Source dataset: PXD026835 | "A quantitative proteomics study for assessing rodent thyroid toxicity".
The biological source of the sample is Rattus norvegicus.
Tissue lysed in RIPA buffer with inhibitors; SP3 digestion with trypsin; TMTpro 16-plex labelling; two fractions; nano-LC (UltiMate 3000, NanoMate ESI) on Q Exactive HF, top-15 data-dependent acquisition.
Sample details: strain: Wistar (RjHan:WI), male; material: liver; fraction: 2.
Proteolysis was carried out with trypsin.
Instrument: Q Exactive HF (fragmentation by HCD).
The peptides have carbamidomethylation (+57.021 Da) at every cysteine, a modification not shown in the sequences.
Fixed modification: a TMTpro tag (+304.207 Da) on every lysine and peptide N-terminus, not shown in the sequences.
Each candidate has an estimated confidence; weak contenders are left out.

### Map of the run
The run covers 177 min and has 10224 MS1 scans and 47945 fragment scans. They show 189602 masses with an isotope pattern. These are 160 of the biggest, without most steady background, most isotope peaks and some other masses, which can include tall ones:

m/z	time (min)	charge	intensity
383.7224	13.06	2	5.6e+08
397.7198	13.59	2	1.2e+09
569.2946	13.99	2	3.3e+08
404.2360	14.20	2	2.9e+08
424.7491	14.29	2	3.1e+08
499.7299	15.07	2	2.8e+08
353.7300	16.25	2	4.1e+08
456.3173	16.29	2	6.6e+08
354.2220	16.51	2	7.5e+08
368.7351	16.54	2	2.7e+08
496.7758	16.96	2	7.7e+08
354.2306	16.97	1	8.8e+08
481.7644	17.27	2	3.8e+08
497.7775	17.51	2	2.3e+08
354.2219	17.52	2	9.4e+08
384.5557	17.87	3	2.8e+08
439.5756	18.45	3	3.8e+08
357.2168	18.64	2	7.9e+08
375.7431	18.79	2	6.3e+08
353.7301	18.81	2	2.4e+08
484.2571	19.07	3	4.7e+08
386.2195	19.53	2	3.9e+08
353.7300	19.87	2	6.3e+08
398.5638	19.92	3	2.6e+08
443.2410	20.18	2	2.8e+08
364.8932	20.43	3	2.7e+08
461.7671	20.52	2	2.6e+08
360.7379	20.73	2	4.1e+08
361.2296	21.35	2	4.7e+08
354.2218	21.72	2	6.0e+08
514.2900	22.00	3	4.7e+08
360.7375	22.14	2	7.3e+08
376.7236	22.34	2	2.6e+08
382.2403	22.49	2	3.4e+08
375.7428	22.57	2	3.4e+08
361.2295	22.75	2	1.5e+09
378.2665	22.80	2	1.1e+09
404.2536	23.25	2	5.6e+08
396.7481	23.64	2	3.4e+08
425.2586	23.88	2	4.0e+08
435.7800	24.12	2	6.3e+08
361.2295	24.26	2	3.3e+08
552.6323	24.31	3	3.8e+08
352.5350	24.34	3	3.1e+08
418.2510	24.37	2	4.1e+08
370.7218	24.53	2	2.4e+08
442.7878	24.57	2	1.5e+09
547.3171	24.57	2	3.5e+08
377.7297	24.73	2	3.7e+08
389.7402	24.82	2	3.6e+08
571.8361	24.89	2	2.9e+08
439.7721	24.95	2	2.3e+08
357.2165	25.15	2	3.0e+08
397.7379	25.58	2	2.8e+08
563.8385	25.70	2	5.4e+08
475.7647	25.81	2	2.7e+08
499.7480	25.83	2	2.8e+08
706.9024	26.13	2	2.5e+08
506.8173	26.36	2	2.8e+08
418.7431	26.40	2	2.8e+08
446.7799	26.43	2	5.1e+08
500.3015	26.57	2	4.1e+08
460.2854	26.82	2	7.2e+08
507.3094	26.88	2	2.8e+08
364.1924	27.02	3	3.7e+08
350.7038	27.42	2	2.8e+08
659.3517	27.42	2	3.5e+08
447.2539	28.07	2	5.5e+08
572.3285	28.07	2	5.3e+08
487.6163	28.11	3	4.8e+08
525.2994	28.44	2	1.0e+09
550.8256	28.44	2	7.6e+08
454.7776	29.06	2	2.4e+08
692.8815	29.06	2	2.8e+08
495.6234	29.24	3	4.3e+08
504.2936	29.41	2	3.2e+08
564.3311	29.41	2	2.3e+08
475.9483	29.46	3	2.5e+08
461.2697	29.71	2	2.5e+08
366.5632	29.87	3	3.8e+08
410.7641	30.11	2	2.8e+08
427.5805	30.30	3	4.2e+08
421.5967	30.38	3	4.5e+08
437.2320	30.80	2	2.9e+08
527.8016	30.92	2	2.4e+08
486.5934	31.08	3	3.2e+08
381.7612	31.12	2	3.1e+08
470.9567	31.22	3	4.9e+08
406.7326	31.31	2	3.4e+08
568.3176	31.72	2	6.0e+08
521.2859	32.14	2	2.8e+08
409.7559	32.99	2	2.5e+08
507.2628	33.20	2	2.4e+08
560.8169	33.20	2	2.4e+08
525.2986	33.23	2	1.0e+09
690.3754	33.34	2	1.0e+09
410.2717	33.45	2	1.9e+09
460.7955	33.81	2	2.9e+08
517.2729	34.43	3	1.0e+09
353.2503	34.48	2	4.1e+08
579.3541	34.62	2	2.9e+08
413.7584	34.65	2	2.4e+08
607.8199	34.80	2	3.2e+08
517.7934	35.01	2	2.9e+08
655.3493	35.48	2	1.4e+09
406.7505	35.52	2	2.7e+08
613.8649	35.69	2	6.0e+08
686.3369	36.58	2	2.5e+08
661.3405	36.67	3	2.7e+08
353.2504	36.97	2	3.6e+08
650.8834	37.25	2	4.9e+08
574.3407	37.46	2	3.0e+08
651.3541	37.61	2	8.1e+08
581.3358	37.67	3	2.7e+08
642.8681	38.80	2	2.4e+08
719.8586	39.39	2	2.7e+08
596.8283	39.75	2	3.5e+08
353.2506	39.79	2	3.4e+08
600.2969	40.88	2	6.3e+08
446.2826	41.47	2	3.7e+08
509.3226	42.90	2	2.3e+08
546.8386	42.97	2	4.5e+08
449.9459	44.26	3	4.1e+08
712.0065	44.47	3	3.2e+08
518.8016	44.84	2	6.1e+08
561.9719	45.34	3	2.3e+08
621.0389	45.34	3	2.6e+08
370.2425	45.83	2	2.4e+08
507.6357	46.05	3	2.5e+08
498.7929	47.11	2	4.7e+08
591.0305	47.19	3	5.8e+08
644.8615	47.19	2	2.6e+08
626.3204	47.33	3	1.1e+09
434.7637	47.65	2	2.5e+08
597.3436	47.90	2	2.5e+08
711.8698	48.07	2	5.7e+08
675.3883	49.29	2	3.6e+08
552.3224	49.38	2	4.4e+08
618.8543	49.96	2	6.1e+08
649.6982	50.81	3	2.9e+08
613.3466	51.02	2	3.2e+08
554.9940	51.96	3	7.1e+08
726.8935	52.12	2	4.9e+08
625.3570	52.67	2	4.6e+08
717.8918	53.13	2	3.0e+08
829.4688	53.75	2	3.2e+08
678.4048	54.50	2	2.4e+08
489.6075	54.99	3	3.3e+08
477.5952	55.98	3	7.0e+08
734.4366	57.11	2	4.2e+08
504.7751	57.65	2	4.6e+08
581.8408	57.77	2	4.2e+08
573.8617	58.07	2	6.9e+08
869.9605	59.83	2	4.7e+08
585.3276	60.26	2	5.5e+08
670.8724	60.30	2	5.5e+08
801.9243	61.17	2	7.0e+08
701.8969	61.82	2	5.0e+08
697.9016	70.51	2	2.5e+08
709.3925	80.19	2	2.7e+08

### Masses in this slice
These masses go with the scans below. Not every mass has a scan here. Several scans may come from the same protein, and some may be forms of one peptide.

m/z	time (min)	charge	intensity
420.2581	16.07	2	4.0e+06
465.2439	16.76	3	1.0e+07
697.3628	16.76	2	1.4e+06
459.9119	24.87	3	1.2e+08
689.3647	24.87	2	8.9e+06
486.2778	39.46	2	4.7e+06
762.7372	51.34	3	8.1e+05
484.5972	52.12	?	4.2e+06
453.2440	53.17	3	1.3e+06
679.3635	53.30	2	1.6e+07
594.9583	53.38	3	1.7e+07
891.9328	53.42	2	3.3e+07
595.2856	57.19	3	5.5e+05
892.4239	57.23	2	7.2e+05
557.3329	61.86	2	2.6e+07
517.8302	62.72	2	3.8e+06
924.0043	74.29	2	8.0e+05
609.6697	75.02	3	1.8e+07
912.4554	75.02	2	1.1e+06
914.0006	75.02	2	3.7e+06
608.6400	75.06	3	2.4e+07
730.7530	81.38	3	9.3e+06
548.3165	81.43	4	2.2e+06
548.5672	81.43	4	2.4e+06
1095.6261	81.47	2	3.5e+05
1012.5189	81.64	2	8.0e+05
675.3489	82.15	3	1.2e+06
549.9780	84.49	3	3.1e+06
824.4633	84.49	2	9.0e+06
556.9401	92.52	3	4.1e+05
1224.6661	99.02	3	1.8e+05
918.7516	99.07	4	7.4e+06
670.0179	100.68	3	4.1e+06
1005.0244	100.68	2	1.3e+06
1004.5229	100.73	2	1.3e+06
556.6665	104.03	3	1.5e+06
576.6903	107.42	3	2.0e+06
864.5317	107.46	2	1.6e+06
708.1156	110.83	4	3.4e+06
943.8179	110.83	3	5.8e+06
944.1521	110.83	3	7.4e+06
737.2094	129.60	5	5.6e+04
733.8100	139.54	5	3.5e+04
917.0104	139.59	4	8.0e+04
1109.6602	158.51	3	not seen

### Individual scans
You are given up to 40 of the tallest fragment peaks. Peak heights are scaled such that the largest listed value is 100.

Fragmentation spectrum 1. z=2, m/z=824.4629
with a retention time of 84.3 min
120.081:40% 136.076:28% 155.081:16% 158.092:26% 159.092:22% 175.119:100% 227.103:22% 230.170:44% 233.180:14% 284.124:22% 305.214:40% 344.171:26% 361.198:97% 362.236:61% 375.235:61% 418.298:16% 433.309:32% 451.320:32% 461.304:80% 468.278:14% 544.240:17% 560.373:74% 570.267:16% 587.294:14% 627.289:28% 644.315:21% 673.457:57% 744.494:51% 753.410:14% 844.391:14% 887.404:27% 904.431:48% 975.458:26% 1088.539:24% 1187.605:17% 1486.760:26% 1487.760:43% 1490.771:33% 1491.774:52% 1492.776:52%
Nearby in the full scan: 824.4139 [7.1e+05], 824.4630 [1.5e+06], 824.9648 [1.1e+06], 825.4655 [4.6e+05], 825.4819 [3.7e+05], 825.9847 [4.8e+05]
Ranked matches:
* GVVLAPYGPEWR	firm, 99%
Source protein: Cytochrome P450 2D26 (Cyp2d26, P10634) (or a close relative)
Ions assigned:
  136.08 Y immonium
  155.08 int GP
  158.09 y1-NH3
  159.09 W immonium
  175.12 y1
  227.10 int PE
  284.12 int GPE
  305.21 tag ion
  344.17 y2-NH3
  361.20 y2
  362.24 b1
  433.31 a2
  461.30 b2
  544.24 int PYGPE
  560.37 b3
  570.27 y4-NH3
  587.29 y4
  627.29 y5-NH3
  644.32 y5
  673.46 b4
  744.49 b5
  887.40 y7-NH3
  904.43 y7

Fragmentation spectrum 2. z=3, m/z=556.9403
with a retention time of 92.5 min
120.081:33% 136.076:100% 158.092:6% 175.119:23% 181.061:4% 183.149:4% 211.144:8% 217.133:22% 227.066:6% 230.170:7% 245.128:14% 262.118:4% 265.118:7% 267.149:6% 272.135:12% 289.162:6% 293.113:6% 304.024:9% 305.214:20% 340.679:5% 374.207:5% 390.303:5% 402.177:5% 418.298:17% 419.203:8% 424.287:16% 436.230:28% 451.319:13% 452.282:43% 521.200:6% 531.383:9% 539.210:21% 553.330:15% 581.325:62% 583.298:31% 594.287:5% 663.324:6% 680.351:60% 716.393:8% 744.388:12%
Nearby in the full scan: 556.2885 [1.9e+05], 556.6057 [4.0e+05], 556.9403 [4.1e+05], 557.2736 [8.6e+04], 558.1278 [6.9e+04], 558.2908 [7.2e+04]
Ranked matches:
* FEYEDPFFNR isolated at M+1	firm, 99%
Source protein: Cytochrome P450 2D26 (Cyp2d26, P10634)
Ions assigned:
  120.08 F immonium
  136.08 Y immonium
  158.09 y1-NH3
  175.12 y1
  217.13 int PF-CO
  245.13 int PF
  262.12 int FN
  265.12 int EY-CO
  272.14 y2-NH3
  289.16 y2
  293.11 int EY
  305.21 tag ion
  340.68 y5++
  419.20 y3-NH3
  424.29 a1
  436.23 y3
  452.28 b1
  553.33 a2
  581.33 b2
  583.30 y4
  663.32 y5-NH3
  680.35 y5
  716.39 a3
  744.39 b3

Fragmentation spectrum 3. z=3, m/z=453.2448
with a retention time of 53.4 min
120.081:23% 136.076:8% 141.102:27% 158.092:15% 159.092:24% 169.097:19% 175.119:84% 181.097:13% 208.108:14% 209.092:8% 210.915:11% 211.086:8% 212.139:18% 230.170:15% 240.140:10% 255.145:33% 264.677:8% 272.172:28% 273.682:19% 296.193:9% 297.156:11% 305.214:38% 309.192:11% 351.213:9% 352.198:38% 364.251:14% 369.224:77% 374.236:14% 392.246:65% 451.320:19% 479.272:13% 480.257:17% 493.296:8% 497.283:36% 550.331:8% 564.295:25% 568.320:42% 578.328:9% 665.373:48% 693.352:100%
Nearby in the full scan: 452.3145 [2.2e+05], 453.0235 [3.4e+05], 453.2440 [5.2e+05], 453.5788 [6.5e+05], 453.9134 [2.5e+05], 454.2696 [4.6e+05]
Ranked matches:
* SWDPAQPPR	firm, 99%
Source protein: Cytochrome P450 2D26 (Cyp2d26, P10634)
Ions assigned:
  141.10 int PA-CO
  158.09 y1-NH3
  159.09 W immonium
  169.10 int PA
  175.12 y1
  255.15 y2-NH3
  272.17 y2
  297.16 int PAQ
  305.21 tag ion
  351.21 y3-H2O
  352.20 y3-NH3
  364.25 a1
  369.22 y3
  392.25 b1
  479.27 y4-H2O
  480.26 y4-NH3
  497.28 y4
  550.33 a2
  568.32 y5
  578.33 b2
  665.37 y6
  693.35 b3

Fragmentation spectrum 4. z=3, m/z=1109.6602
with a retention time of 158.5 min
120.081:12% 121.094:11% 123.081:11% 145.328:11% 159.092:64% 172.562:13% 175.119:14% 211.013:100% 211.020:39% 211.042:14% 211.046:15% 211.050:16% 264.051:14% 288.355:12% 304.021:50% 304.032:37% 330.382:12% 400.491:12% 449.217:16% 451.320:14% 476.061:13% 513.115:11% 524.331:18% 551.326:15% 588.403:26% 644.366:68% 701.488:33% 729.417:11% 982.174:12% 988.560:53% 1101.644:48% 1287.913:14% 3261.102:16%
Ranked matches:
* GLLIGDDLWAVVIFTAIFLLLVDLVHR isolated at M+1	tentative, 60%
* another sequence or form	tentative, 40%
Source protein: Cytochrome P450 2D26 (Cyp2d26, P10634), if the peptide is right
Ions assigned:
  120.08 F immonium
  159.09 W immonium
  175.12 y1
  524.33 y4
  588.40 b3
  701.49 b4
  988.56 b7
  1101.64 b8

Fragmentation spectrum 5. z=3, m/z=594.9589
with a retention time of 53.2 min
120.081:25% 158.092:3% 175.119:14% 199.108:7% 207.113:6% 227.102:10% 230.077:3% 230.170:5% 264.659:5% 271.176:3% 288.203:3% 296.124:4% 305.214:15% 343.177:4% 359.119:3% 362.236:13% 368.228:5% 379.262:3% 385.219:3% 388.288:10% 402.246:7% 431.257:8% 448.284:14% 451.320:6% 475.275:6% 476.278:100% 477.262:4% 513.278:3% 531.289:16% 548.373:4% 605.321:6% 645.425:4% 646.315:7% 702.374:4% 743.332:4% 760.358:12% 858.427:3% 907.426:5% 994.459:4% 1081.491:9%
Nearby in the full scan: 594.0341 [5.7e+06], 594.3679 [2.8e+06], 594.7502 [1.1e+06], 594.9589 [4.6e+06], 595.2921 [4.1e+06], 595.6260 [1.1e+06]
Ranked matches:
* GNPESSFNDENLR	firm, 99%
Source protein: Cytochrome P450 2D26 (Cyp2d26, P10634) (or a close relative)
Ions assigned:
  120.08 F immonium
  158.09 y1-NH3
  175.12 y1
  199.11 int PE-CO
  227.10 int PE
  230.08 int ND
  271.18 y2-NH3
  288.20 y2
  305.21 tag ion
  359.12 int NDE
  362.24 b1
  385.22 y3-NH3
  402.25 y3
  448.28 a2
  476.28 b2
  513.28 y4-H2O
  531.29 y4
  646.32 y5
  702.37 b4
  743.33 y6-NH3
  760.36 y6
  858.43 b6-H2O
  907.43 y7
  994.46 y8
  1081.49 y9

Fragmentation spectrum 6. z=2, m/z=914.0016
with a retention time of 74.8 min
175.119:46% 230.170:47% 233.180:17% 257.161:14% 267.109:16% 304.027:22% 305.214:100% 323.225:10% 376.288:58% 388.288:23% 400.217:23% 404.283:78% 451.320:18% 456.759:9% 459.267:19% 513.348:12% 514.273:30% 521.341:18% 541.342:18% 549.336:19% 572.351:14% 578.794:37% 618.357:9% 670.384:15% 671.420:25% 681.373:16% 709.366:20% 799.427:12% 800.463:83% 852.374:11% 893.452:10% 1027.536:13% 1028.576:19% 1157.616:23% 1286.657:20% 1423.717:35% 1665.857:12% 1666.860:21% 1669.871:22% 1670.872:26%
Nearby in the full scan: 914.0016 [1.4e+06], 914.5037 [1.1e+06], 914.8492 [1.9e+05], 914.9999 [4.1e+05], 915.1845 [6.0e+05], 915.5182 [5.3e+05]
Ranked matches:
* VHEEIDEVIGQVR	firm, 99%
Source protein: Cytochrome P450 2D26 (Cyp2d26, P10634)
Ions assigned:
  175.12 y1
  257.16 y2-NH3
  267.11 int HE
  305.21 tag ion
  376.29 a1
  404.28 b1
  459.27 y4
  513.35 a2
  514.27 b6++
  541.34 b2
  572.35 y5
  578.79 b7++
  670.38 b3
  671.42 y6
  799.43 b4
  800.46 y7
  1027.54 b6
  1028.58 y9
  1157.62 y10
  1286.66 y11
  1423.72 y12

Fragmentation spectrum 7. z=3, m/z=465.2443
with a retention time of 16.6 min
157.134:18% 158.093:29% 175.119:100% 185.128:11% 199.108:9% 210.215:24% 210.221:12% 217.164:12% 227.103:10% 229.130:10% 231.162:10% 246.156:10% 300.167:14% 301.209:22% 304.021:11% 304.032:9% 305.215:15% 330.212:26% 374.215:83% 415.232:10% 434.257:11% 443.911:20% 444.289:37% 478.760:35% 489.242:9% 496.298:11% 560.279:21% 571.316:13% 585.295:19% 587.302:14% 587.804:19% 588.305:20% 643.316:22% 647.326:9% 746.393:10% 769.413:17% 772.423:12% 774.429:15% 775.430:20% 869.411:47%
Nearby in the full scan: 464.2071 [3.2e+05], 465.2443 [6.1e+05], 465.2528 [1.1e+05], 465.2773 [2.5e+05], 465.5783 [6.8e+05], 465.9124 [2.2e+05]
Ranked matches:
* RPEM[Oxidation]ADQAR	firm, 99%
Source protein: Cytochrome P450 2D26 (Cyp2d26, P10634) (or a close relative)
Ions assigned:
  158.09 y1-NH3
  175.12 y1
  229.13 y2-NH3
  231.16 b1++
  246.16 y2
  305.22 tag ion
  374.22 y3
  443.91 prec-CH4SO+++
  489.24 y4
  560.28 y5
  643.32 y6-CH4SO
  869.41 y8-CH4SO

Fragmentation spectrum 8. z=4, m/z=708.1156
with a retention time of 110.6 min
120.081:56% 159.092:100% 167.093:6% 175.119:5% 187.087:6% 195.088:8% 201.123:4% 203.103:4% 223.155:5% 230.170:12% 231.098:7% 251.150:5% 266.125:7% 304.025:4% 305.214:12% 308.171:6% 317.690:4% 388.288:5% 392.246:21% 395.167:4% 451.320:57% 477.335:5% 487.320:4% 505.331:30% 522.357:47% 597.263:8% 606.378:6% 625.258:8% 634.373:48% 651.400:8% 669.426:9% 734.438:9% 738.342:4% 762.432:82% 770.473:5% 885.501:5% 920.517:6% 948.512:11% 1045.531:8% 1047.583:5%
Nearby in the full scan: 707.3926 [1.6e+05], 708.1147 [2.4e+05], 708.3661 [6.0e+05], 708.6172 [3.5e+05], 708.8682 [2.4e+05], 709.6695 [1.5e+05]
Ranked matches:
* SLEQWVTEEAGHLCDTFAK	firm, 99%
Source protein: Cytochrome P450 2D26 (Cyp2d26, P10634)
Ions assigned:
  120.08 F immonium
  159.09 W immonium
  167.09 int GH-CO
  195.09 int GH
  201.12 int VT
  203.10 int TE-CO
  223.16 int HL-CO
  231.10 int TE
  251.15 int HL
  266.13 int AGH
  305.21 tag ion
  308.17 int GHL
  392.25 b1
  395.17 int EAGH
  451.32 y1
  477.34 a2
  487.32 b2-H2O
  505.33 b2
  522.36 y2
  606.38 a3
  634.37 b3
  669.43 y3
  734.44 a4
  762.43 b4
  770.47 y4
  885.50 y5
  920.52 a5
  948.51 b5
  1045.53 y6
  1047.58 b6

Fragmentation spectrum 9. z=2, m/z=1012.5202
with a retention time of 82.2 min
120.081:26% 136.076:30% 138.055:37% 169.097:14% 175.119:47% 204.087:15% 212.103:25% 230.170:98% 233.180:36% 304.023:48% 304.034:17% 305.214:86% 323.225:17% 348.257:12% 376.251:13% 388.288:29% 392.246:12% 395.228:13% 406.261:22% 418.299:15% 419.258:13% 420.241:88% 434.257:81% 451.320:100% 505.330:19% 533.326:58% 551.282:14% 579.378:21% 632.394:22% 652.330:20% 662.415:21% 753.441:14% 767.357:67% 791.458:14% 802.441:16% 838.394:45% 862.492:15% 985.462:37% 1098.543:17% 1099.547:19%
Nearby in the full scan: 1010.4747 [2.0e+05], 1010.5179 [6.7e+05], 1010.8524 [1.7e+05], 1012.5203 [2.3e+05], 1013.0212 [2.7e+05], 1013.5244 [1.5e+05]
Ranked matches:
* DMTDAFLAEM[Oxidation]QK	firm, 99%
Source protein: Cytochrome P450 2D26 (Cyp2d26, P10634)
Ions assigned:
  120.08 F immonium
  305.21 tag ion
  392.25 a1
  420.24 b1
  451.32 y1
  551.28 b2
  579.38 y2
  652.33 b3
  662.42 y3-CH4SO
  767.36 b4
  791.46 y4-CH4SO
  838.39 b5
  862.49 y5-CH4SO
  985.46 b6
  1098.54 b7
  1099.55 b7 isotope

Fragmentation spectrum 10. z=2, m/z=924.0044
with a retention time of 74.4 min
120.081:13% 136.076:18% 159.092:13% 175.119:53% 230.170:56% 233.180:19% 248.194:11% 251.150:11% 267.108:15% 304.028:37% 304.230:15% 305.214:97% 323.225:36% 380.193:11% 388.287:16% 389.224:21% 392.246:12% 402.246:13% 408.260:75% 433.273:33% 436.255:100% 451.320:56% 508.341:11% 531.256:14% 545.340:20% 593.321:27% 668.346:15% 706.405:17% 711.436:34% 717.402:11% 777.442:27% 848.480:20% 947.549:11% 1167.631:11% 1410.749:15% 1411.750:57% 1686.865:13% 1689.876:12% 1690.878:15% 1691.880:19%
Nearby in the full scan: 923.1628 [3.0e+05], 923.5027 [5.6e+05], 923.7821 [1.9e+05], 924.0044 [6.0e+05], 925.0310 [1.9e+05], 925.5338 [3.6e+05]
Ranked matches:
* MPFTNAVIHEVQR isolated at M+1	fair, 65%
* another sequence or form	speculative, 35%
Source protein: Cytochrome P450 2D26 (Cyp2d26, P10634) (or a close relative), if the peptide is right
Ions assigned:
  120.08 F immonium
  175.12 y1
  305.21 tag ion
  380.19 int IHE
  402.25 y3
  408.26 a1
  436.26 b1
  531.26 int PFTNA
  668.35 y5
  1410.75 y12
  1411.75 y12 isotope

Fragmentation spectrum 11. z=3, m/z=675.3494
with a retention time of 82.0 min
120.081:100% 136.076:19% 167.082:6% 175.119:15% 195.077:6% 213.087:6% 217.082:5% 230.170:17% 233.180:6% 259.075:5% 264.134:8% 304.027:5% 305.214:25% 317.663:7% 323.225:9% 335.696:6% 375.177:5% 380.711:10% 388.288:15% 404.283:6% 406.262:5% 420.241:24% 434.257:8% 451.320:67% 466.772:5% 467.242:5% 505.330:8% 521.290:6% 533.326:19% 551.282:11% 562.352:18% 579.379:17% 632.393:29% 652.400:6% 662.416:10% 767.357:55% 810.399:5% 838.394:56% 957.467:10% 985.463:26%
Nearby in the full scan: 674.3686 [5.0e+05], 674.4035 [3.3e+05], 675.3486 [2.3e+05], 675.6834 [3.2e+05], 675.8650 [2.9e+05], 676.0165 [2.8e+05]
Same neutral mass as scan 9, in a different charge state and at about the same time. The peaks in common include scan 9's b1, b2, b4, b5, b6, y1 and y2.
Ranked matches:
* DMTDAFLAEM[Oxidation]QK	firm, 99%
Source protein: Cytochrome P450 2D26 (Cyp2d26, P10634)
Ions assigned:
  120.08 F immonium
  217.08 int TD
  305.21 tag ion
  420.24 b1
  451.32 y1
  551.28 b2
  562.35 y2-NH3
  579.38 y2
  662.42 y3-CH4SO
  767.36 b4
  810.40 a5
  838.39 b5
  957.47 a6
  985.46 b6

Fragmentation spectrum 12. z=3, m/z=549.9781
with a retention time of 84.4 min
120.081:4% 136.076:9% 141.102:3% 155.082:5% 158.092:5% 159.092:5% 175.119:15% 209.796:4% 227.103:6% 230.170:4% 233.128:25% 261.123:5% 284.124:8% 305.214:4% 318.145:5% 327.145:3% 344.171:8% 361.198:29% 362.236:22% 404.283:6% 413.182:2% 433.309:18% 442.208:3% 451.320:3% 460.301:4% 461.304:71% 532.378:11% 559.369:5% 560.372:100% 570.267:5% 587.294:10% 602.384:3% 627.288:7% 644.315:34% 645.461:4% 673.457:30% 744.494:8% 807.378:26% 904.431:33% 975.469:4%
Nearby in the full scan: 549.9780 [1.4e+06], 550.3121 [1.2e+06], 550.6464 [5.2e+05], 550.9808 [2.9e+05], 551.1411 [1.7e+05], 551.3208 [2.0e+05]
The same neutral mass as scan 1, in a different charge state and at about the same time. Shared peaks include that scan's b3, b4, b5, y1, y2, y4, y5 and y7.
Ranked matches:
* GVVLAPYGPEWR	firm, 99%
Source protein: Cytochrome P450 2D26 (Cyp2d26, P10634) (or a close relative)
Ions assigned:
  136.08 Y immonium
  155.08 int GP
  158.09 y1-NH3
  159.09 W immonium
  175.12 y1
  227.10 int PE
  233.13 int PY-CO
  261.12 int PY
  284.12 int GPE
  305.21 tag ion
  318.15 int PYG
  344.17 y2-NH3
  361.20 y2
  362.24 b1
  413.18 int PEW
  433.31 a2
  461.30 b2
  532.38 a3
  560.37 b3
  570.27 y4-NH3
  587.29 y4
  627.29 y5-NH3
  644.32 y5
  645.46 a4
  673.46 b4
  744.49 b5
  807.38 y6
  904.43 y7
  975.47 y8

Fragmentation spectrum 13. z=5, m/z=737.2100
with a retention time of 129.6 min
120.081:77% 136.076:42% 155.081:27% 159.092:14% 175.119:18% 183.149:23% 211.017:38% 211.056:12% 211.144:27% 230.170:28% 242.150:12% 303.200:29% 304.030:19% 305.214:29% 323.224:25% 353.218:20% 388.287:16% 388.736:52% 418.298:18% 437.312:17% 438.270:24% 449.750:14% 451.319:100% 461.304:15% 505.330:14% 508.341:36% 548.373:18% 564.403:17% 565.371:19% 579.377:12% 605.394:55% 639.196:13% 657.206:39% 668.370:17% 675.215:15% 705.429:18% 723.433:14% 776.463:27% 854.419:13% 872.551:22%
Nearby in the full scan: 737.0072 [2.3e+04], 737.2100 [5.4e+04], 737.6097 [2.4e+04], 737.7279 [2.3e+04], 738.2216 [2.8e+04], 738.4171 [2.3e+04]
Ranked matches:
* ESFGEDTGFM[Oxidation]AEVLNAIPILLQIPGLPGK isolated at M+1	tentative, 60%
* another sequence or form	tentative, 40%
Source protein: Cytochrome P450 2D26 (Cyp2d26, P10634), if the peptide is right
Ions assigned:
  120.08 F immonium
  303.20 y3++
  305.21 tag ion
  437.31 int IPIL
  451.32 y1
  508.34 y2
  565.37 int PILLQ
  605.39 y3
  854.42 b5
  872.55 y6

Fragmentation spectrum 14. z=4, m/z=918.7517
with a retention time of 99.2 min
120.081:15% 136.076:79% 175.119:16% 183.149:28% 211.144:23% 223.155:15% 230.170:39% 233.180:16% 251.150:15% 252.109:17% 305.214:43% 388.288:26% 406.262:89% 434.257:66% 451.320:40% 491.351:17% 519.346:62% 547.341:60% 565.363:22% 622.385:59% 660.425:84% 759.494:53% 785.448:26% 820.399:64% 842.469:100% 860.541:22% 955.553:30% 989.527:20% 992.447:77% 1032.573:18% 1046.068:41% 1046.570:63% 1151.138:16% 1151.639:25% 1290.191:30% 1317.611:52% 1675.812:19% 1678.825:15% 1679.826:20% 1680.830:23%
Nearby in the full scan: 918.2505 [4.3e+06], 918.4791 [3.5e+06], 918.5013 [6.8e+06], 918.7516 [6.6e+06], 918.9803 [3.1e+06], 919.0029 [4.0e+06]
Ranked matches:
* ELLVTYGEDTADRPLLPIYNHLGYGNK isolated at M+2	good, 95%
Source protein: Cytochrome P450 2D26 (Cyp2d26, P10634)
Ions assigned:
  136.08 Y immonium
  183.15 int PL-CO
  211.14 int PL
  223.16 int HL-CO
  251.15 int HL
  252.11 int NH
  305.21 tag ion
  406.26 a1
  434.26 b1
  451.32 y1
  519.35 a2
  547.34 b2
  565.36 y2
  622.39 y3
  660.43 b3
  759.49 b4
  785.45 y4
  842.47 y5
  860.54 b5
  955.55 y6
  989.53 b15++
  1046.07 b16++
  1046.57 b16++ isotope
  1151.14 b18++
  1151.64 b18++ isotope

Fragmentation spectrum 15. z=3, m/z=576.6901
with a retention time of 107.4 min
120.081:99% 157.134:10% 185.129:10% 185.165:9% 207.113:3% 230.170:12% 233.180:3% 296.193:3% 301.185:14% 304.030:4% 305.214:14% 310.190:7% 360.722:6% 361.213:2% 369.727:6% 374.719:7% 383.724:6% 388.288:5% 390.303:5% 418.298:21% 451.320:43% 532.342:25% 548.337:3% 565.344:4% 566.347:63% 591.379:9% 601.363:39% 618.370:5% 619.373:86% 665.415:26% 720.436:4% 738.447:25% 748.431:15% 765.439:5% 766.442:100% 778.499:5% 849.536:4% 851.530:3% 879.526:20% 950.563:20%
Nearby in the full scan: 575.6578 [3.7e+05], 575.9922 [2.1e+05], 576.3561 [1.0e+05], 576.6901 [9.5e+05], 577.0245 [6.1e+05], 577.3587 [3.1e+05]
Ranked matches:
* LNSFIALVDK	firm, 99%
Source protein: Cytochrome P450 2D26 (Cyp2d26, P10634)
Ions assigned:
  120.08 F immonium
  157.13 int IA-CO
  185.13 int IA
  305.21 tag ion
  390.30 a1
  418.30 b1
  451.32 y1
  532.34 b2
  548.34 y2-H2O
  566.35 y2
  591.38 a3
  601.36 b3-H2O
  619.37 b3
  665.42 y3
  738.45 a4
  748.43 b4-H2O
  766.44 b4
  778.50 y4
  849.54 y5
  851.53 a5
  879.53 b5
  950.56 b6

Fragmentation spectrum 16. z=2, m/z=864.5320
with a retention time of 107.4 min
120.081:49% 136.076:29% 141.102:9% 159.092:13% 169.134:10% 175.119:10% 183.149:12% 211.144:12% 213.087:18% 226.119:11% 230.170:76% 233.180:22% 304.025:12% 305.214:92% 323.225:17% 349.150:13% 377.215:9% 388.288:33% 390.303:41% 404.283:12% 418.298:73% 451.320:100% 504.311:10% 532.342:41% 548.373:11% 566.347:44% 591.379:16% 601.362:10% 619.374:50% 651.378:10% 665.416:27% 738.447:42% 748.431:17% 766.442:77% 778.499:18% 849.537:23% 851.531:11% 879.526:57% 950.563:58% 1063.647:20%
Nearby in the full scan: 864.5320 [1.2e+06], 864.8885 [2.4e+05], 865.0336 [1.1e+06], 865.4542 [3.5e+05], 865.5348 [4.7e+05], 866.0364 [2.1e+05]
Same neutral mass as scan 15, at another charge and at about the same time. Recurring here: scan 15's b4, b5, b6, y1, y2, y3, y4 and y5.
Ranked matches:
* LNSFIALVDK	firm, 99%
Source protein: Cytochrome P450 2D26 (Cyp2d26, P10634)
Ions assigned:
  120.08 F immonium
  305.21 tag ion
  349.15 int NSF
  390.30 a1
  418.30 b1
  451.32 y1
  532.34 b2
  566.35 y2
  591.38 a3
  601.36 b3-H2O
  619.37 b3
  665.42 y3
  738.45 a4
  748.43 b4-H2O
  766.44 b4
  778.50 y4
  849.54 y5
  851.53 a5
  879.53 b5
  950.56 b6
  1063.65 b7

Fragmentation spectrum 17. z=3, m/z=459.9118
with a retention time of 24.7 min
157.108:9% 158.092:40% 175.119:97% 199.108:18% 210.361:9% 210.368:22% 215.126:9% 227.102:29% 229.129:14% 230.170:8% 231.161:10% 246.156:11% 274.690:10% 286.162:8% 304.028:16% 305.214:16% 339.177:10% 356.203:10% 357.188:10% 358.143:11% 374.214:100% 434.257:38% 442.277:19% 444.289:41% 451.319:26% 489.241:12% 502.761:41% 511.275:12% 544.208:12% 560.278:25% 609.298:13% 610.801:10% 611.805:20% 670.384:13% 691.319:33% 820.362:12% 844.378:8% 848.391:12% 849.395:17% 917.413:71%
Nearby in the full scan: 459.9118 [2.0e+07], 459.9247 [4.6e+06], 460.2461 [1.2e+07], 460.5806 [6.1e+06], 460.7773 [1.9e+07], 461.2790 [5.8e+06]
Compared with scan 7, this peptide measures about 16.00 Da lighter. Recurring here: that scan's b1++, y1, y2, y3, y4 and y5.
Ranked matches:
* RPEMADQAR	firm, 99%
Source protein: Cytochrome P450 2D26 (Cyp2d26, P10634) (or a close relative)
Ions assigned:
  157.11 y1-H2O
  158.09 y1-NH3
  175.12 y1
  199.11 int PE-CO
  227.10 int PE
  229.13 y2-NH3
  231.16 b1++
  246.16 y2
  305.21 tag ion
  356.20 y3-H2O
  357.19 y3-NH3
  358.14 int PEM
  374.21 y3
  489.24 y4
  502.76 b6++
  544.21 int PEMAD
  560.28 y5
  670.38 b3-NH3
  691.32 y6
  820.36 y7
  917.41 y8

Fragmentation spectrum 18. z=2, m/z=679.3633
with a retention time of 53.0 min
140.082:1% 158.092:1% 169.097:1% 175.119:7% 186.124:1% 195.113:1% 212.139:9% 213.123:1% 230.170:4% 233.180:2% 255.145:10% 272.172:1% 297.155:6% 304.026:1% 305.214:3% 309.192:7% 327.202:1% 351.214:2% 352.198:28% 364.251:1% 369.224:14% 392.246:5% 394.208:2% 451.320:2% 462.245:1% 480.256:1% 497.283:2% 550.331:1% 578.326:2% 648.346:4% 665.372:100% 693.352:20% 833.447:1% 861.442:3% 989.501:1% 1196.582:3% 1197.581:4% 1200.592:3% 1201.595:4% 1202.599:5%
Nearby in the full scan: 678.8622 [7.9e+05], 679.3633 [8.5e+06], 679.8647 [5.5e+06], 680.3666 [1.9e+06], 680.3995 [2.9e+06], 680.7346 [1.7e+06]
Same neutral mass as scan 3, at another charge and at about the same time. The peaks in common include that scan's b1, b2, b3, y1, y2, y3, y4 and y6.
Ranked matches:
* SWDPAQPPR	firm, 99%
Source protein: Cytochrome P450 2D26 (Cyp2d26, P10634)
Ions assigned:
  158.09 y1-NH3
  169.10 int PA
  175.12 y1
  195.11 int PP
  255.15 y2-NH3
  272.17 y2
  297.16 int PAQ
  305.21 tag ion
  351.21 y3-H2O
  352.20 y3-NH3
  364.25 a1
  369.22 y3
  392.25 b1
  394.21 int PAQP
  480.26 y4-NH3
  497.28 y4
  550.33 a2
  578.33 b2
  648.35 y6-NH3
  665.37 y6
  693.35 b3
  833.45 a5
  861.44 b5
  989.50 b6

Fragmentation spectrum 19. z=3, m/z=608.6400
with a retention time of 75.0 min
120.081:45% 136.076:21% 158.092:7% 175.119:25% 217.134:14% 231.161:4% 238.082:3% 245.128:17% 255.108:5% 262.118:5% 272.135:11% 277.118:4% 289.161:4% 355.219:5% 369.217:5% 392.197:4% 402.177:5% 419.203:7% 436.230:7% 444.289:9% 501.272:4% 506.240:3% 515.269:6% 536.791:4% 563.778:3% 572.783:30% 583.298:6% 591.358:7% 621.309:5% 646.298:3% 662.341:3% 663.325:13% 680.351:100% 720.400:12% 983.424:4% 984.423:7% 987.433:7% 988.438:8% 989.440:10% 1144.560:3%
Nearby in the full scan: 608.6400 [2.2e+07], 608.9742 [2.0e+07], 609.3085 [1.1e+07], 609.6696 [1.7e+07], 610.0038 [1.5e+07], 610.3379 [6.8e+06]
Ranked matches:
* RFEYEDPFFNR	firm, 99%
Source protein: Cytochrome P450 2D26 (Cyp2d26, P10634)
Ions assigned:
  120.08 F immonium
  136.08 Y immonium
  158.09 y1-NH3
  175.12 y1
  217.13 int PF-CO
  231.16 b1++
  245.13 int PF
  262.12 int FN
  272.14 y2-NH3
  277.12 int FE
  289.16 y2
  369.22 b3++
  392.20 int PFF
  419.20 y3-NH3
  436.23 y3
  506.24 int PFFN
  515.27 b5++
  563.78 b6-H2O++
  572.78 b6++
  583.30 y4
  591.36 b2-NH3
  621.31 b7++
  663.33 y5-NH3
  680.35 y5
  720.40 b3-NH3
  1144.56 b6

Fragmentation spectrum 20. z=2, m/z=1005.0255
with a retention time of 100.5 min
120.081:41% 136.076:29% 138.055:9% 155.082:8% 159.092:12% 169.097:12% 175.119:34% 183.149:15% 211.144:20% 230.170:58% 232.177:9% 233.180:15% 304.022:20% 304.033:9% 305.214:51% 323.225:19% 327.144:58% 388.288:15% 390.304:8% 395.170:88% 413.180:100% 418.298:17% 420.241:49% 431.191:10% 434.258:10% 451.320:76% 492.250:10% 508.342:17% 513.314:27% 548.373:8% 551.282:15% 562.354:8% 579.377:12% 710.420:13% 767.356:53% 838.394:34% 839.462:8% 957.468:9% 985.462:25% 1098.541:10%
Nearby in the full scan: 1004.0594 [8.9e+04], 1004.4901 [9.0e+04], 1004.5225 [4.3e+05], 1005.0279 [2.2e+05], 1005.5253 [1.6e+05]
Ranked matches:
* DMTDAFLAEMQK isolated at M+1	firm, 99%
Source protein: Cytochrome P450 2D26 (Cyp2d26, P10634)
Ions assigned:
  120.08 F immonium
  305.21 tag ion
  420.24 b1
  451.32 y1
  551.28 b2
  562.35 y2-NH3
  579.38 y2
  710.42 y3
  767.36 b4
  838.39 b5
  839.46 y4
  957.47 a6
  985.46 b6
  1098.54 b7

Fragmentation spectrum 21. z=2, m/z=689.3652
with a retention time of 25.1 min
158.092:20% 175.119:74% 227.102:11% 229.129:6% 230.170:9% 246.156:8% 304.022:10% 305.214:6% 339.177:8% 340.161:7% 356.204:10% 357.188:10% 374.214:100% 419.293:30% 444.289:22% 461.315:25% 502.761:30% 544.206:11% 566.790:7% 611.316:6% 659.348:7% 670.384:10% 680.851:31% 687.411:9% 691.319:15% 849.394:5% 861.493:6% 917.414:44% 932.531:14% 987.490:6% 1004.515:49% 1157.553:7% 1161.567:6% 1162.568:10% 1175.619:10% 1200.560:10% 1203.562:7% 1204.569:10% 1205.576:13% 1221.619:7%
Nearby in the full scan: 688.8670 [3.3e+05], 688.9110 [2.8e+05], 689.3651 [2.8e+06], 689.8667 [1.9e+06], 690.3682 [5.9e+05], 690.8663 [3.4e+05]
The same neutral mass as scan 17, at another charge and at about the same time. The peaks in common include that scan's b6++, y1, y2, y3, y6 and y8.
Ranked matches:
* RPEMADQAR	firm, 99%
Source protein: Cytochrome P450 2D26 (Cyp2d26, P10634) (or a close relative)
Ions assigned:
  158.09 y1-NH3
  175.12 y1
  227.10 int PE
  229.13 y2-NH3
  246.16 y2
  305.21 tag ion
  356.20 y3-H2O
  357.19 y3-NH3
  374.21 y3
  461.32 b1
  502.76 b6++
  544.21 int PEMAD
  566.79 b7++
  670.38 b3-NH3
  680.85 prec-NH3++
  687.41 b3
  691.32 y6
  917.41 y8
  987.49 b6-NH3
  1004.52 b6

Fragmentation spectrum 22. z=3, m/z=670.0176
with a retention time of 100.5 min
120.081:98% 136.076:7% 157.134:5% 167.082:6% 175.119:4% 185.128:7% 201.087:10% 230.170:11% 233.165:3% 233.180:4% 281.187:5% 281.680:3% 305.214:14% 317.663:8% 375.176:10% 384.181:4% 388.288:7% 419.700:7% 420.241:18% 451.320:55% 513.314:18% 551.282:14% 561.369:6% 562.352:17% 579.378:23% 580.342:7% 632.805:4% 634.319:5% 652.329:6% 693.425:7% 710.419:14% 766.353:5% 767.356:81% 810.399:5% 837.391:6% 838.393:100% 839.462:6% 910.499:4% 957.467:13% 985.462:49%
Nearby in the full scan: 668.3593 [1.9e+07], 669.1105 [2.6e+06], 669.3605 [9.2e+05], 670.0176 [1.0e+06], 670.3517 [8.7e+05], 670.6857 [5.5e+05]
Against scan 9, this peptide measures about 15.99 Da lighter. Recurring here: scan 9's b1, b2, b3, b4, b5, b6, y1 and y2.
Ranked matches:
* DMTDAFLAEMQK	firm, 99%
Source protein: Cytochrome P450 2D26 (Cyp2d26, P10634)
Ions assigned:
  120.08 F immonium
  157.13 int LA-CO
  185.13 int LA
  201.09 int AE
  281.68 y2-NH3++
  305.21 tag ion
  420.24 b1
  451.32 y1
  551.28 b2
  561.37 y2-H2O
  562.35 y2-NH3
  579.38 y2
  634.32 b3-H2O
  652.33 b3
  710.42 y3
  767.36 b4
  810.40 a5
  838.39 b5
  839.46 y4
  910.50 y5
  957.47 a6
  985.46 b6

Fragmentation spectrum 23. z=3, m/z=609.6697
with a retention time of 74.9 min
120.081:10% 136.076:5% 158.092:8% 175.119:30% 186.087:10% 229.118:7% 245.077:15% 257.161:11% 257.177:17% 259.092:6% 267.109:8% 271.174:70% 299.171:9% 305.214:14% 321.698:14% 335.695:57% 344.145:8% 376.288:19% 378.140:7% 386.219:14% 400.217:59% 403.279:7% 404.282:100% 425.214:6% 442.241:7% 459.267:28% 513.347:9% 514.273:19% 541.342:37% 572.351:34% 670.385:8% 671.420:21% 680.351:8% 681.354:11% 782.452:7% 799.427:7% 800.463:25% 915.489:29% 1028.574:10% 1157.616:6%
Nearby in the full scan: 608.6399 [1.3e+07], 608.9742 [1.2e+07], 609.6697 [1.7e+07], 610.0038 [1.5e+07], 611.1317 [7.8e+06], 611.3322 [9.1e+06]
The same neutral mass as scan 6, in a different charge state and at about the same time. Recurring here: scan 6's b6++, y1, y4, y5, y6, y7, y9 and y10.
Ranked matches:
* VHEEIDEVIGQVR	firm, 99%
Source protein: Cytochrome P450 2D26 (Cyp2d26, P10634)
Ions assigned:
  158.09 y1-NH3
  175.12 y1
  186.09 int GQ
  229.12 int ID
  245.08 int DE
  257.16 y2-NH3
  259.09 int EE
  267.11 int HE
  271.17 b2++
  299.17 int IGQ
  305.21 tag ion
  335.70 b3++
  344.15 int DEV
  376.29 a1
  400.22 b4++
  404.28 b1
  442.24 y4-NH3
  459.27 y4
  513.35 a2
  514.27 b6++
  541.34 b2
  572.35 y5
  670.39 b3
  671.42 y6
  782.45 y7-H2O
  799.43 b4
  800.46 y7
  915.49 y8
  1028.57 y9
  1157.62 y10

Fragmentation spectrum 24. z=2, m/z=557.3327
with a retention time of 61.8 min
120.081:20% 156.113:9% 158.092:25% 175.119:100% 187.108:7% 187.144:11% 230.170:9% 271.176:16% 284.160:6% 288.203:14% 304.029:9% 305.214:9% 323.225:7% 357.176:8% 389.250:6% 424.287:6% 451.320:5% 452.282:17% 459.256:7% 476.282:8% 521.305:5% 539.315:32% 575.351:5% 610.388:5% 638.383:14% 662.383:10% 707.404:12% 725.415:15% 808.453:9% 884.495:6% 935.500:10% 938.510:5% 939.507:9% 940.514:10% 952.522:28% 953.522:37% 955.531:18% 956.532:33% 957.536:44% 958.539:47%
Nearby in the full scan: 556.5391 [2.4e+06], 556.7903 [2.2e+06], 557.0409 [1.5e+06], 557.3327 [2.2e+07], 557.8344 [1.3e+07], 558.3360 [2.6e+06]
Ranked matches:
* FSVSTLR	firm, 99%
Source protein: Cytochrome P450 2D26 (Cyp2d26, P10634) (or a close relative)
Ions assigned:
  120.08 F immonium
  158.09 y1-NH3
  175.12 y1
  187.11 int SV
  271.18 y2-NH3
  288.20 y2
  305.21 tag ion
  389.25 y3
  424.29 a1
  452.28 b1
  459.26 y4-NH3
  476.28 y4
  521.31 b2-H2O
  539.32 b2
  575.35 y5
  610.39 a3
  638.38 b3
  662.38 y6
  707.40 b4-H2O
  725.42 b4
  808.45 b5-H2O

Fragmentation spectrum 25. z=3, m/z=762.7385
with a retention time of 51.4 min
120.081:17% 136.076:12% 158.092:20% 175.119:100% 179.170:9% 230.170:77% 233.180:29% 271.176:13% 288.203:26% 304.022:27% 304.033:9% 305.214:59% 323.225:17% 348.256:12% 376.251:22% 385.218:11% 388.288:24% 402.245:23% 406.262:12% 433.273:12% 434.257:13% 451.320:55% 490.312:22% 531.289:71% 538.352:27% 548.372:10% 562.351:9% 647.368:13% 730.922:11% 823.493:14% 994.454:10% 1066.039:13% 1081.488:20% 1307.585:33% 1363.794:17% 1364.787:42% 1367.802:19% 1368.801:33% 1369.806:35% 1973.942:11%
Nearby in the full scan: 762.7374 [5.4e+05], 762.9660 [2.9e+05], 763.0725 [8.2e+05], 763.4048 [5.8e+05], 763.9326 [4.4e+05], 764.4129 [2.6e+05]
Relative to scan 5, the neutral mass is about 503.34 Da heavier. Shared peaks include that scan's y1, y2, y3, y4, y8 and y9.
Ranked matches:
* AKGNPESSFNDENLR	firm, 98%
Source protein: Cytochrome P450 2D26 (Cyp2d26, P10634) (or a close relative)
Ions assigned:
  120.08 F immonium
  158.09 y1-NH3
  175.12 y1
  271.18 y2-NH3
  288.20 y2
  305.21 tag ion
  348.26 a1
  376.25 b1
  385.22 y3-NH3
  402.25 y3
  490.31 b4++
  531.29 y4
  994.45 y8
  1081.49 y9
  1307.59 y11

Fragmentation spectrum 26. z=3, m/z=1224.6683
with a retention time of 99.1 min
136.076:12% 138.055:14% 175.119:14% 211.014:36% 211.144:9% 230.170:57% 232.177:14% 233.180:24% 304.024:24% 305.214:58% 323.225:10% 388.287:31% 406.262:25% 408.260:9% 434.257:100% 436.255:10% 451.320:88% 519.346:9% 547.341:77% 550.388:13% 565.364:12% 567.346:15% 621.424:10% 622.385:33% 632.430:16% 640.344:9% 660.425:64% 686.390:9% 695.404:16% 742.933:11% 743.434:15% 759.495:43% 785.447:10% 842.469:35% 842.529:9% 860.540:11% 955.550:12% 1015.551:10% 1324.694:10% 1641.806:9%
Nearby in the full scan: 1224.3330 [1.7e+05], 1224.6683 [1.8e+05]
Ranked matches:
* ELLVTYGEDTADRPLLPIYNHLGYGNK isolated at M+2	good, 90%
Source protein: Cytochrome P450 2D26 (Cyp2d26, P10634)
Ions assigned:
  136.08 Y immonium
  211.14 int PL
  305.21 tag ion
  406.26 a1
  434.26 b1
  451.32 y1
  519.35 a2
  547.34 b2
  565.36 y2
  622.39 y3
  632.43 a3
  660.43 b3
  759.50 b4
  785.45 y4
  842.47 y5
  842.53 b5-H2O
  860.54 b5
  955.55 y6
  1324.69 b9

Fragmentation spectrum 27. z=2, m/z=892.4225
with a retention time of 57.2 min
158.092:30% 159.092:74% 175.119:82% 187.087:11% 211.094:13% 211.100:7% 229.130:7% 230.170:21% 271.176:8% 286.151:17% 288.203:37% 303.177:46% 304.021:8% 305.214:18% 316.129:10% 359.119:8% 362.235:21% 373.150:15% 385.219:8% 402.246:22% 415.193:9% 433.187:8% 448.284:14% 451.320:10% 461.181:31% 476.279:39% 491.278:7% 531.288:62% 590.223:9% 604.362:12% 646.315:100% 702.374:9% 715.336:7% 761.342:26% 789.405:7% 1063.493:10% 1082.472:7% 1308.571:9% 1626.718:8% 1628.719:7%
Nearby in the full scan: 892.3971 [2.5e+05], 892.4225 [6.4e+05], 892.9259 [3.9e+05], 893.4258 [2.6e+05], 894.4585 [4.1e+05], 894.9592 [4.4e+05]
Compared with scan 5, the neutral mass is about 0.98 Da heavier. The peaks in common include scan 5's b1, b2, b4, y1, y2, y3, y4 and y5. Shifted by that mass: scan 5's y6 to 761.34, y9 to 1082.47.
Ranked matches:
* GNPESSFN[Deamidated]DENLR	firm, 99%
Source protein: Cytochrome P450 2D26 (Cyp2d26, P10634) (or a close relative)
Ions assigned:
  158.09 y1-NH3
  175.12 y1
  271.18 y2-NH3
  288.20 y2
  305.21 tag ion
  359.12 int DEN
  362.24 b1
  385.22 y3-NH3
  402.25 y3
  448.28 a2
  476.28 b2
  531.29 y4
  646.32 y5
  702.37 b4
  761.34 y6
  789.41 b5
  1082.47 y9
  1308.57 y11

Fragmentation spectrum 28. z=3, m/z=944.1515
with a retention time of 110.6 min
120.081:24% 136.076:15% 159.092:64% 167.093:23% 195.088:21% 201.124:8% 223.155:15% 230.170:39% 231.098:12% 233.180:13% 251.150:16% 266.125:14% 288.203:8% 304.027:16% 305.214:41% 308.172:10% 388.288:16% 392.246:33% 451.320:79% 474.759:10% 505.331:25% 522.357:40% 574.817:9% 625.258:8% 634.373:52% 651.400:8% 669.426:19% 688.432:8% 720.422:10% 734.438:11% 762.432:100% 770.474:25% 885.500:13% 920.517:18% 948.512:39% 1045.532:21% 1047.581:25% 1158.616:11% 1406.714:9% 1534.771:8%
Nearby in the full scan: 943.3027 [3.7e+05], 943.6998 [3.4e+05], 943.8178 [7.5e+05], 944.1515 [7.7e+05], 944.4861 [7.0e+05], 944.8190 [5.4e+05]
Ranked matches:
* SLEQWVTEEAGHLCDTFAK isolated at M+1	firm, 99%
Source protein: Cytochrome P450 2D26 (Cyp2d26, P10634)
Ions assigned:
  120.08 F immonium
  159.09 W immonium
  167.09 int GH-CO
  195.09 int GH
  201.12 int VT
  223.16 int HL-CO
  231.10 int TE
  251.15 int HL
  266.13 int AGH
  305.21 tag ion
  308.17 int GHL
  392.25 b1
  451.32 y1
  505.33 b2
  522.36 y2
  634.37 b3
  669.43 y3
  734.44 a4
  762.43 b4
  770.47 y4
  885.50 y5
  920.52 a5
  948.51 b5
  1045.53 y6
  1047.58 b6
  1158.62 y7
  1406.71 b9
  1534.77 b11

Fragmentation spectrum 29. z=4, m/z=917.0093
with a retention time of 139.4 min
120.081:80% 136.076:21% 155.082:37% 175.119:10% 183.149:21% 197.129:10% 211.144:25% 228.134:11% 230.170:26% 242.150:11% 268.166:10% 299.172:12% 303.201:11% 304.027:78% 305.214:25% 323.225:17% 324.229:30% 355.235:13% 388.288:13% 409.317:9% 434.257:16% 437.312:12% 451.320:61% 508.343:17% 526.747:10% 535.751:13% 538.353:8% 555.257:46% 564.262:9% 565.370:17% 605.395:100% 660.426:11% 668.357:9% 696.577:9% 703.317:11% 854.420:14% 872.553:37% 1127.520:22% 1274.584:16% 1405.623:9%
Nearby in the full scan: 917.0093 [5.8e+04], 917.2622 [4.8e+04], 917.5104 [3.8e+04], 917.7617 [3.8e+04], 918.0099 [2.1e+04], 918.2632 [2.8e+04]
Ranked matches:
* ESFGEDTGFMAEVLNAIPILLQIPGLPGK	good, 90%
Source protein: Cytochrome P450 2D26 (Cyp2d26, P10634)
Ions assigned:
  120.08 F immonium
  155.08 int PG
  183.15 int IP-CO
  211.14 int IP
  228.13 int LN
  242.15 int LQ
  268.17 int IPG
  299.17 int LNA
  303.20 y3++
  305.21 tag ion
  324.23 int IPI
  355.24 int LLQ
  434.26 b1
  437.31 int IPIL
  451.32 y1
  508.34 y2
  565.37 int PILLQ
  605.40 y3
  668.36 b3
  854.42 b5
  872.55 y6
  1127.52 b8
  1274.58 b9
  1405.62 b10

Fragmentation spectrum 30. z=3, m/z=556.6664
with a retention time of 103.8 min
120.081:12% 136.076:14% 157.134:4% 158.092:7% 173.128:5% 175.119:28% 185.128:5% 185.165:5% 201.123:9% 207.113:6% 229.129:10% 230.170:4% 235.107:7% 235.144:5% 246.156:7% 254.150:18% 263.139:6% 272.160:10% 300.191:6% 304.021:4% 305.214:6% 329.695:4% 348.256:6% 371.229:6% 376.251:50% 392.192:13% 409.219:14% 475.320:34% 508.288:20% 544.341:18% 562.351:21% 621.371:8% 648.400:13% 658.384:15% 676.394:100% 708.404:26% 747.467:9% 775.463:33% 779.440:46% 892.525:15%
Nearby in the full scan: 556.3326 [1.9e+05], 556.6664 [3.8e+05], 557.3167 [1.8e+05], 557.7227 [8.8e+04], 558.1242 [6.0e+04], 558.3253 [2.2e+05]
Ranked matches:
* AVSNVIASLVYAR isolated at M+1	firm, 99%
Source protein: Cytochrome P450 2D26 (Cyp2d26, P10634)
Ions assigned:
  136.08 Y immonium
  157.13 int IA-CO
  158.09 y1-NH3
  173.13 int SL-CO
  175.12 y1
  185.13 int IA
  201.12 int SL
  207.11 int YA-CO
  229.13 y2-NH3
  235.11 int YA
  235.14 int VY-CO
  246.16 y2
  254.15 int IAS-H2O
  263.14 int VY
  272.16 int IAS
  300.19 int SLV
  305.21 tag ion
  348.26 a1
  371.23 int VIAS
  376.25 b1
  392.19 y3-NH3
  409.22 y3
  475.32 b2
  508.29 y4
  544.34 b3-H2O
  562.35 b3
  621.37 y5
  648.40 a4
  658.38 b4-H2O
  676.39 b4
  708.40 y6
  747.47 a5
  775.46 b5
  779.44 y7
  892.53 y8

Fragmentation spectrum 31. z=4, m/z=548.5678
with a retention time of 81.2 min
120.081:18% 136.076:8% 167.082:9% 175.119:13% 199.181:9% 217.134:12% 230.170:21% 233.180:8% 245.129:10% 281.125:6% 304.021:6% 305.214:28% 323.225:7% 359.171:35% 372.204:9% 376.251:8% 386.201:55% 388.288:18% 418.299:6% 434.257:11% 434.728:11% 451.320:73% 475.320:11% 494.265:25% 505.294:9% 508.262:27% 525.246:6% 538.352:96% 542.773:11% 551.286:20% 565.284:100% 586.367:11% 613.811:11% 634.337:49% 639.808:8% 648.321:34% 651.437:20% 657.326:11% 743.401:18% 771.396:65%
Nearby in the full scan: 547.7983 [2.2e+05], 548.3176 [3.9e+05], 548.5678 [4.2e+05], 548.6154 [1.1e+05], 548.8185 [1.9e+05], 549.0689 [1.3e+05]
Ranked matches:
* EAEHPFNPSILLSK isolated at M+1	firm, 99%
Source protein: Cytochrome P450 2D26 (Cyp2d26, P10634)
Ions assigned:
  120.08 F immonium
  217.13 int PF-CO
  245.13 int PF
  305.21 tag ion
  359.17 int PFN
  386.20 b4++
  434.26 b1
  434.73 b5++
  451.32 y1
  505.29 b2
  508.26 b6++
  538.35 y2
  565.28 b7++
  613.81 b8++
  634.34 b3
  648.32 b9-H2O++
  651.44 y3
  657.33 b9++
  743.40 a4
  771.40 b4

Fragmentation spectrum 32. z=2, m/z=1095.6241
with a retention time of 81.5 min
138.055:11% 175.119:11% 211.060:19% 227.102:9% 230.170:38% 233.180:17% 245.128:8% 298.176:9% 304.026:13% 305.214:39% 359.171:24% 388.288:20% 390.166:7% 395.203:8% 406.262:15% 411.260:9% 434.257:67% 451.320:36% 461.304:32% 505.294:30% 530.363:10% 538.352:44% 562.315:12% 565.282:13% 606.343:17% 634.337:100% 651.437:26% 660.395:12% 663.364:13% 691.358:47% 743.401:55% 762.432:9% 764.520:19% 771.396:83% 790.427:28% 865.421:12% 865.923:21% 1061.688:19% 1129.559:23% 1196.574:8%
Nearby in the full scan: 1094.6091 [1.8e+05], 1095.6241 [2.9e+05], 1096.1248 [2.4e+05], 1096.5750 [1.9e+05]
Ranked matches:
* EAEHPFNPSILLSK	firm, 99%
Source protein: Cytochrome P450 2D26 (Cyp2d26, P10634)
Ions assigned:
  245.13 int PF
  298.18 int PSI
  305.21 tag ion
  359.17 int PFN
  406.26 a1
  411.26 int PSIL
  434.26 b1
  451.32 y1
  505.29 b2
  538.35 y2
  565.28 b7++
  606.34 a3
  634.34 b3
  651.44 y3
  743.40 a4
  764.52 y4
  771.40 b4
  1061.69 y7
  1129.56 b7

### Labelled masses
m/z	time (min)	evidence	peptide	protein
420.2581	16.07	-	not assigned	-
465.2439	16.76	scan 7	RPEM[Oxidation]ADQAR	Cyp2d26 (or a close relative)
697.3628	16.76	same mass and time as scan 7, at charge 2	RPEM[Oxidation]ADQAR	Cyp2d26 (or a close relative)
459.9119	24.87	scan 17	RPEMADQAR	Cyp2d26 (or a close relative)
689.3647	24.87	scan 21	RPEMADQAR	Cyp2d26 (or a close relative)
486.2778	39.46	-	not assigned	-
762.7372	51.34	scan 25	AKGNPESSFNDENLR	Cyp2d26 (or a close relative)
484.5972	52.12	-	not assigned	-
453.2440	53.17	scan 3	SWDPAQPPR	Cyp2d26
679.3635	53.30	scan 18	SWDPAQPPR	Cyp2d26
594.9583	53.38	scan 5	GNPESSFNDENLR	Cyp2d26 (or a close relative)
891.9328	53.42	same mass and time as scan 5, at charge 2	GNPESSFNDENLR	Cyp2d26 (or a close relative)
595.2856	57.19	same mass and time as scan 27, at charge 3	GNPESSFN[Deamidated]DENLR	Cyp2d26 (or a close relative)
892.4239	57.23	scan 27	GNPESSFN[Deamidated]DENLR	Cyp2d26 (or a close relative)
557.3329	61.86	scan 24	FSVSTLR	Cyp2d26 (or a close relative)
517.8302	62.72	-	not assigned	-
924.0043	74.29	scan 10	MPFTNAVIHEVQR isolated at M+1 (uncertain)	Cyp2d26 (or a close relative), if the peptide is right
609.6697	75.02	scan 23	VHEEIDEVIGQVR	Cyp2d26
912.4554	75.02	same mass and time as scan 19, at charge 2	RFEYEDPFFNR	Cyp2d26
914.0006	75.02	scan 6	VHEEIDEVIGQVR	Cyp2d26
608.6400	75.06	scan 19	RFEYEDPFFNR	Cyp2d26
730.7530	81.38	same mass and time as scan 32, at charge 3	EAEHPFNPSILLSK	Cyp2d26
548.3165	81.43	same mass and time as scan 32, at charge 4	EAEHPFNPSILLSK	Cyp2d26
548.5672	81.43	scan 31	EAEHPFNPSILLSK isolated at M+1	Cyp2d26
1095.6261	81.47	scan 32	EAEHPFNPSILLSK	Cyp2d26
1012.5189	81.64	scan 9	DMTDAFLAEM[Oxidation]QK	Cyp2d26
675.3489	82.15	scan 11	DMTDAFLAEM[Oxidation]QK	Cyp2d26
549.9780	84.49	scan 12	GVVLAPYGPEWR	Cyp2d26 (or a close relative)
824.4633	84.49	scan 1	GVVLAPYGPEWR	Cyp2d26 (or a close relative)
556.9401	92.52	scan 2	FEYEDPFFNR isolated at M+1	Cyp2d26
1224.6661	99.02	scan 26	ELLVTYGEDTADRPLLPIYNHLGYGNK isolated at M+2	Cyp2d26
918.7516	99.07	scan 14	ELLVTYGEDTADRPLLPIYNHLGYGNK isolated at M+2	Cyp2d26
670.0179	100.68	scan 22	DMTDAFLAEMQK	Cyp2d26
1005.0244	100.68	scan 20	DMTDAFLAEMQK isolated at M+1	Cyp2d26
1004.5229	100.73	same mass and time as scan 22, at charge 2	DMTDAFLAEMQK	Cyp2d26
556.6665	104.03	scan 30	AVSNVIASLVYAR isolated at M+1	Cyp2d26
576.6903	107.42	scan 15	LNSFIALVDK	Cyp2d26
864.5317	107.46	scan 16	LNSFIALVDK	Cyp2d26
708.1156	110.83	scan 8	SLEQWVTEEAGHLCDTFAK	Cyp2d26
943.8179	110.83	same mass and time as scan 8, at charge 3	SLEQWVTEEAGHLCDTFAK	Cyp2d26
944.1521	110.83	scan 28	SLEQWVTEEAGHLCDTFAK isolated at M+1	Cyp2d26
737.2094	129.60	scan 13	ESFGEDTGFM[Oxidation]AEVLNAIPILLQIPGLPGK isolated at M+1 (uncertain)	Cyp2d26, if the peptide is right
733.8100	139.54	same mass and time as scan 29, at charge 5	ESFGEDTGFMAEVLNAIPILLQIPGLPGK	Cyp2d26
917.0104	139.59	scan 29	ESFGEDTGFMAEVLNAIPILLQIPGLPGK	Cyp2d26
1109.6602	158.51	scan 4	GLLIGDDLWAVVIFTAIFLLLVDLVHR isolated at M+1 (uncertain)	Cyp2d26, if the peptide is right

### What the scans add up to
- Scans 1, 2, 3, 5, 6, 7, 8, 9, 11, 12, 14, 15, 16, 17, 18, 19, 20, 21, 22, 23, 24, 25, 26, 27, 28, 29, 30, 31 and 32: 16 peptides of Cytochrome P450 2D26 (Cyp2d26, P10634). These scans cover residues 92-118, 121-132, 137-143, 151-207, 214-242, 247-256, 264-299 and 334-355 of its 500 residues. 5 of the peptides could also come from a close relative. Scans 4, 10 and 13 may belong here too.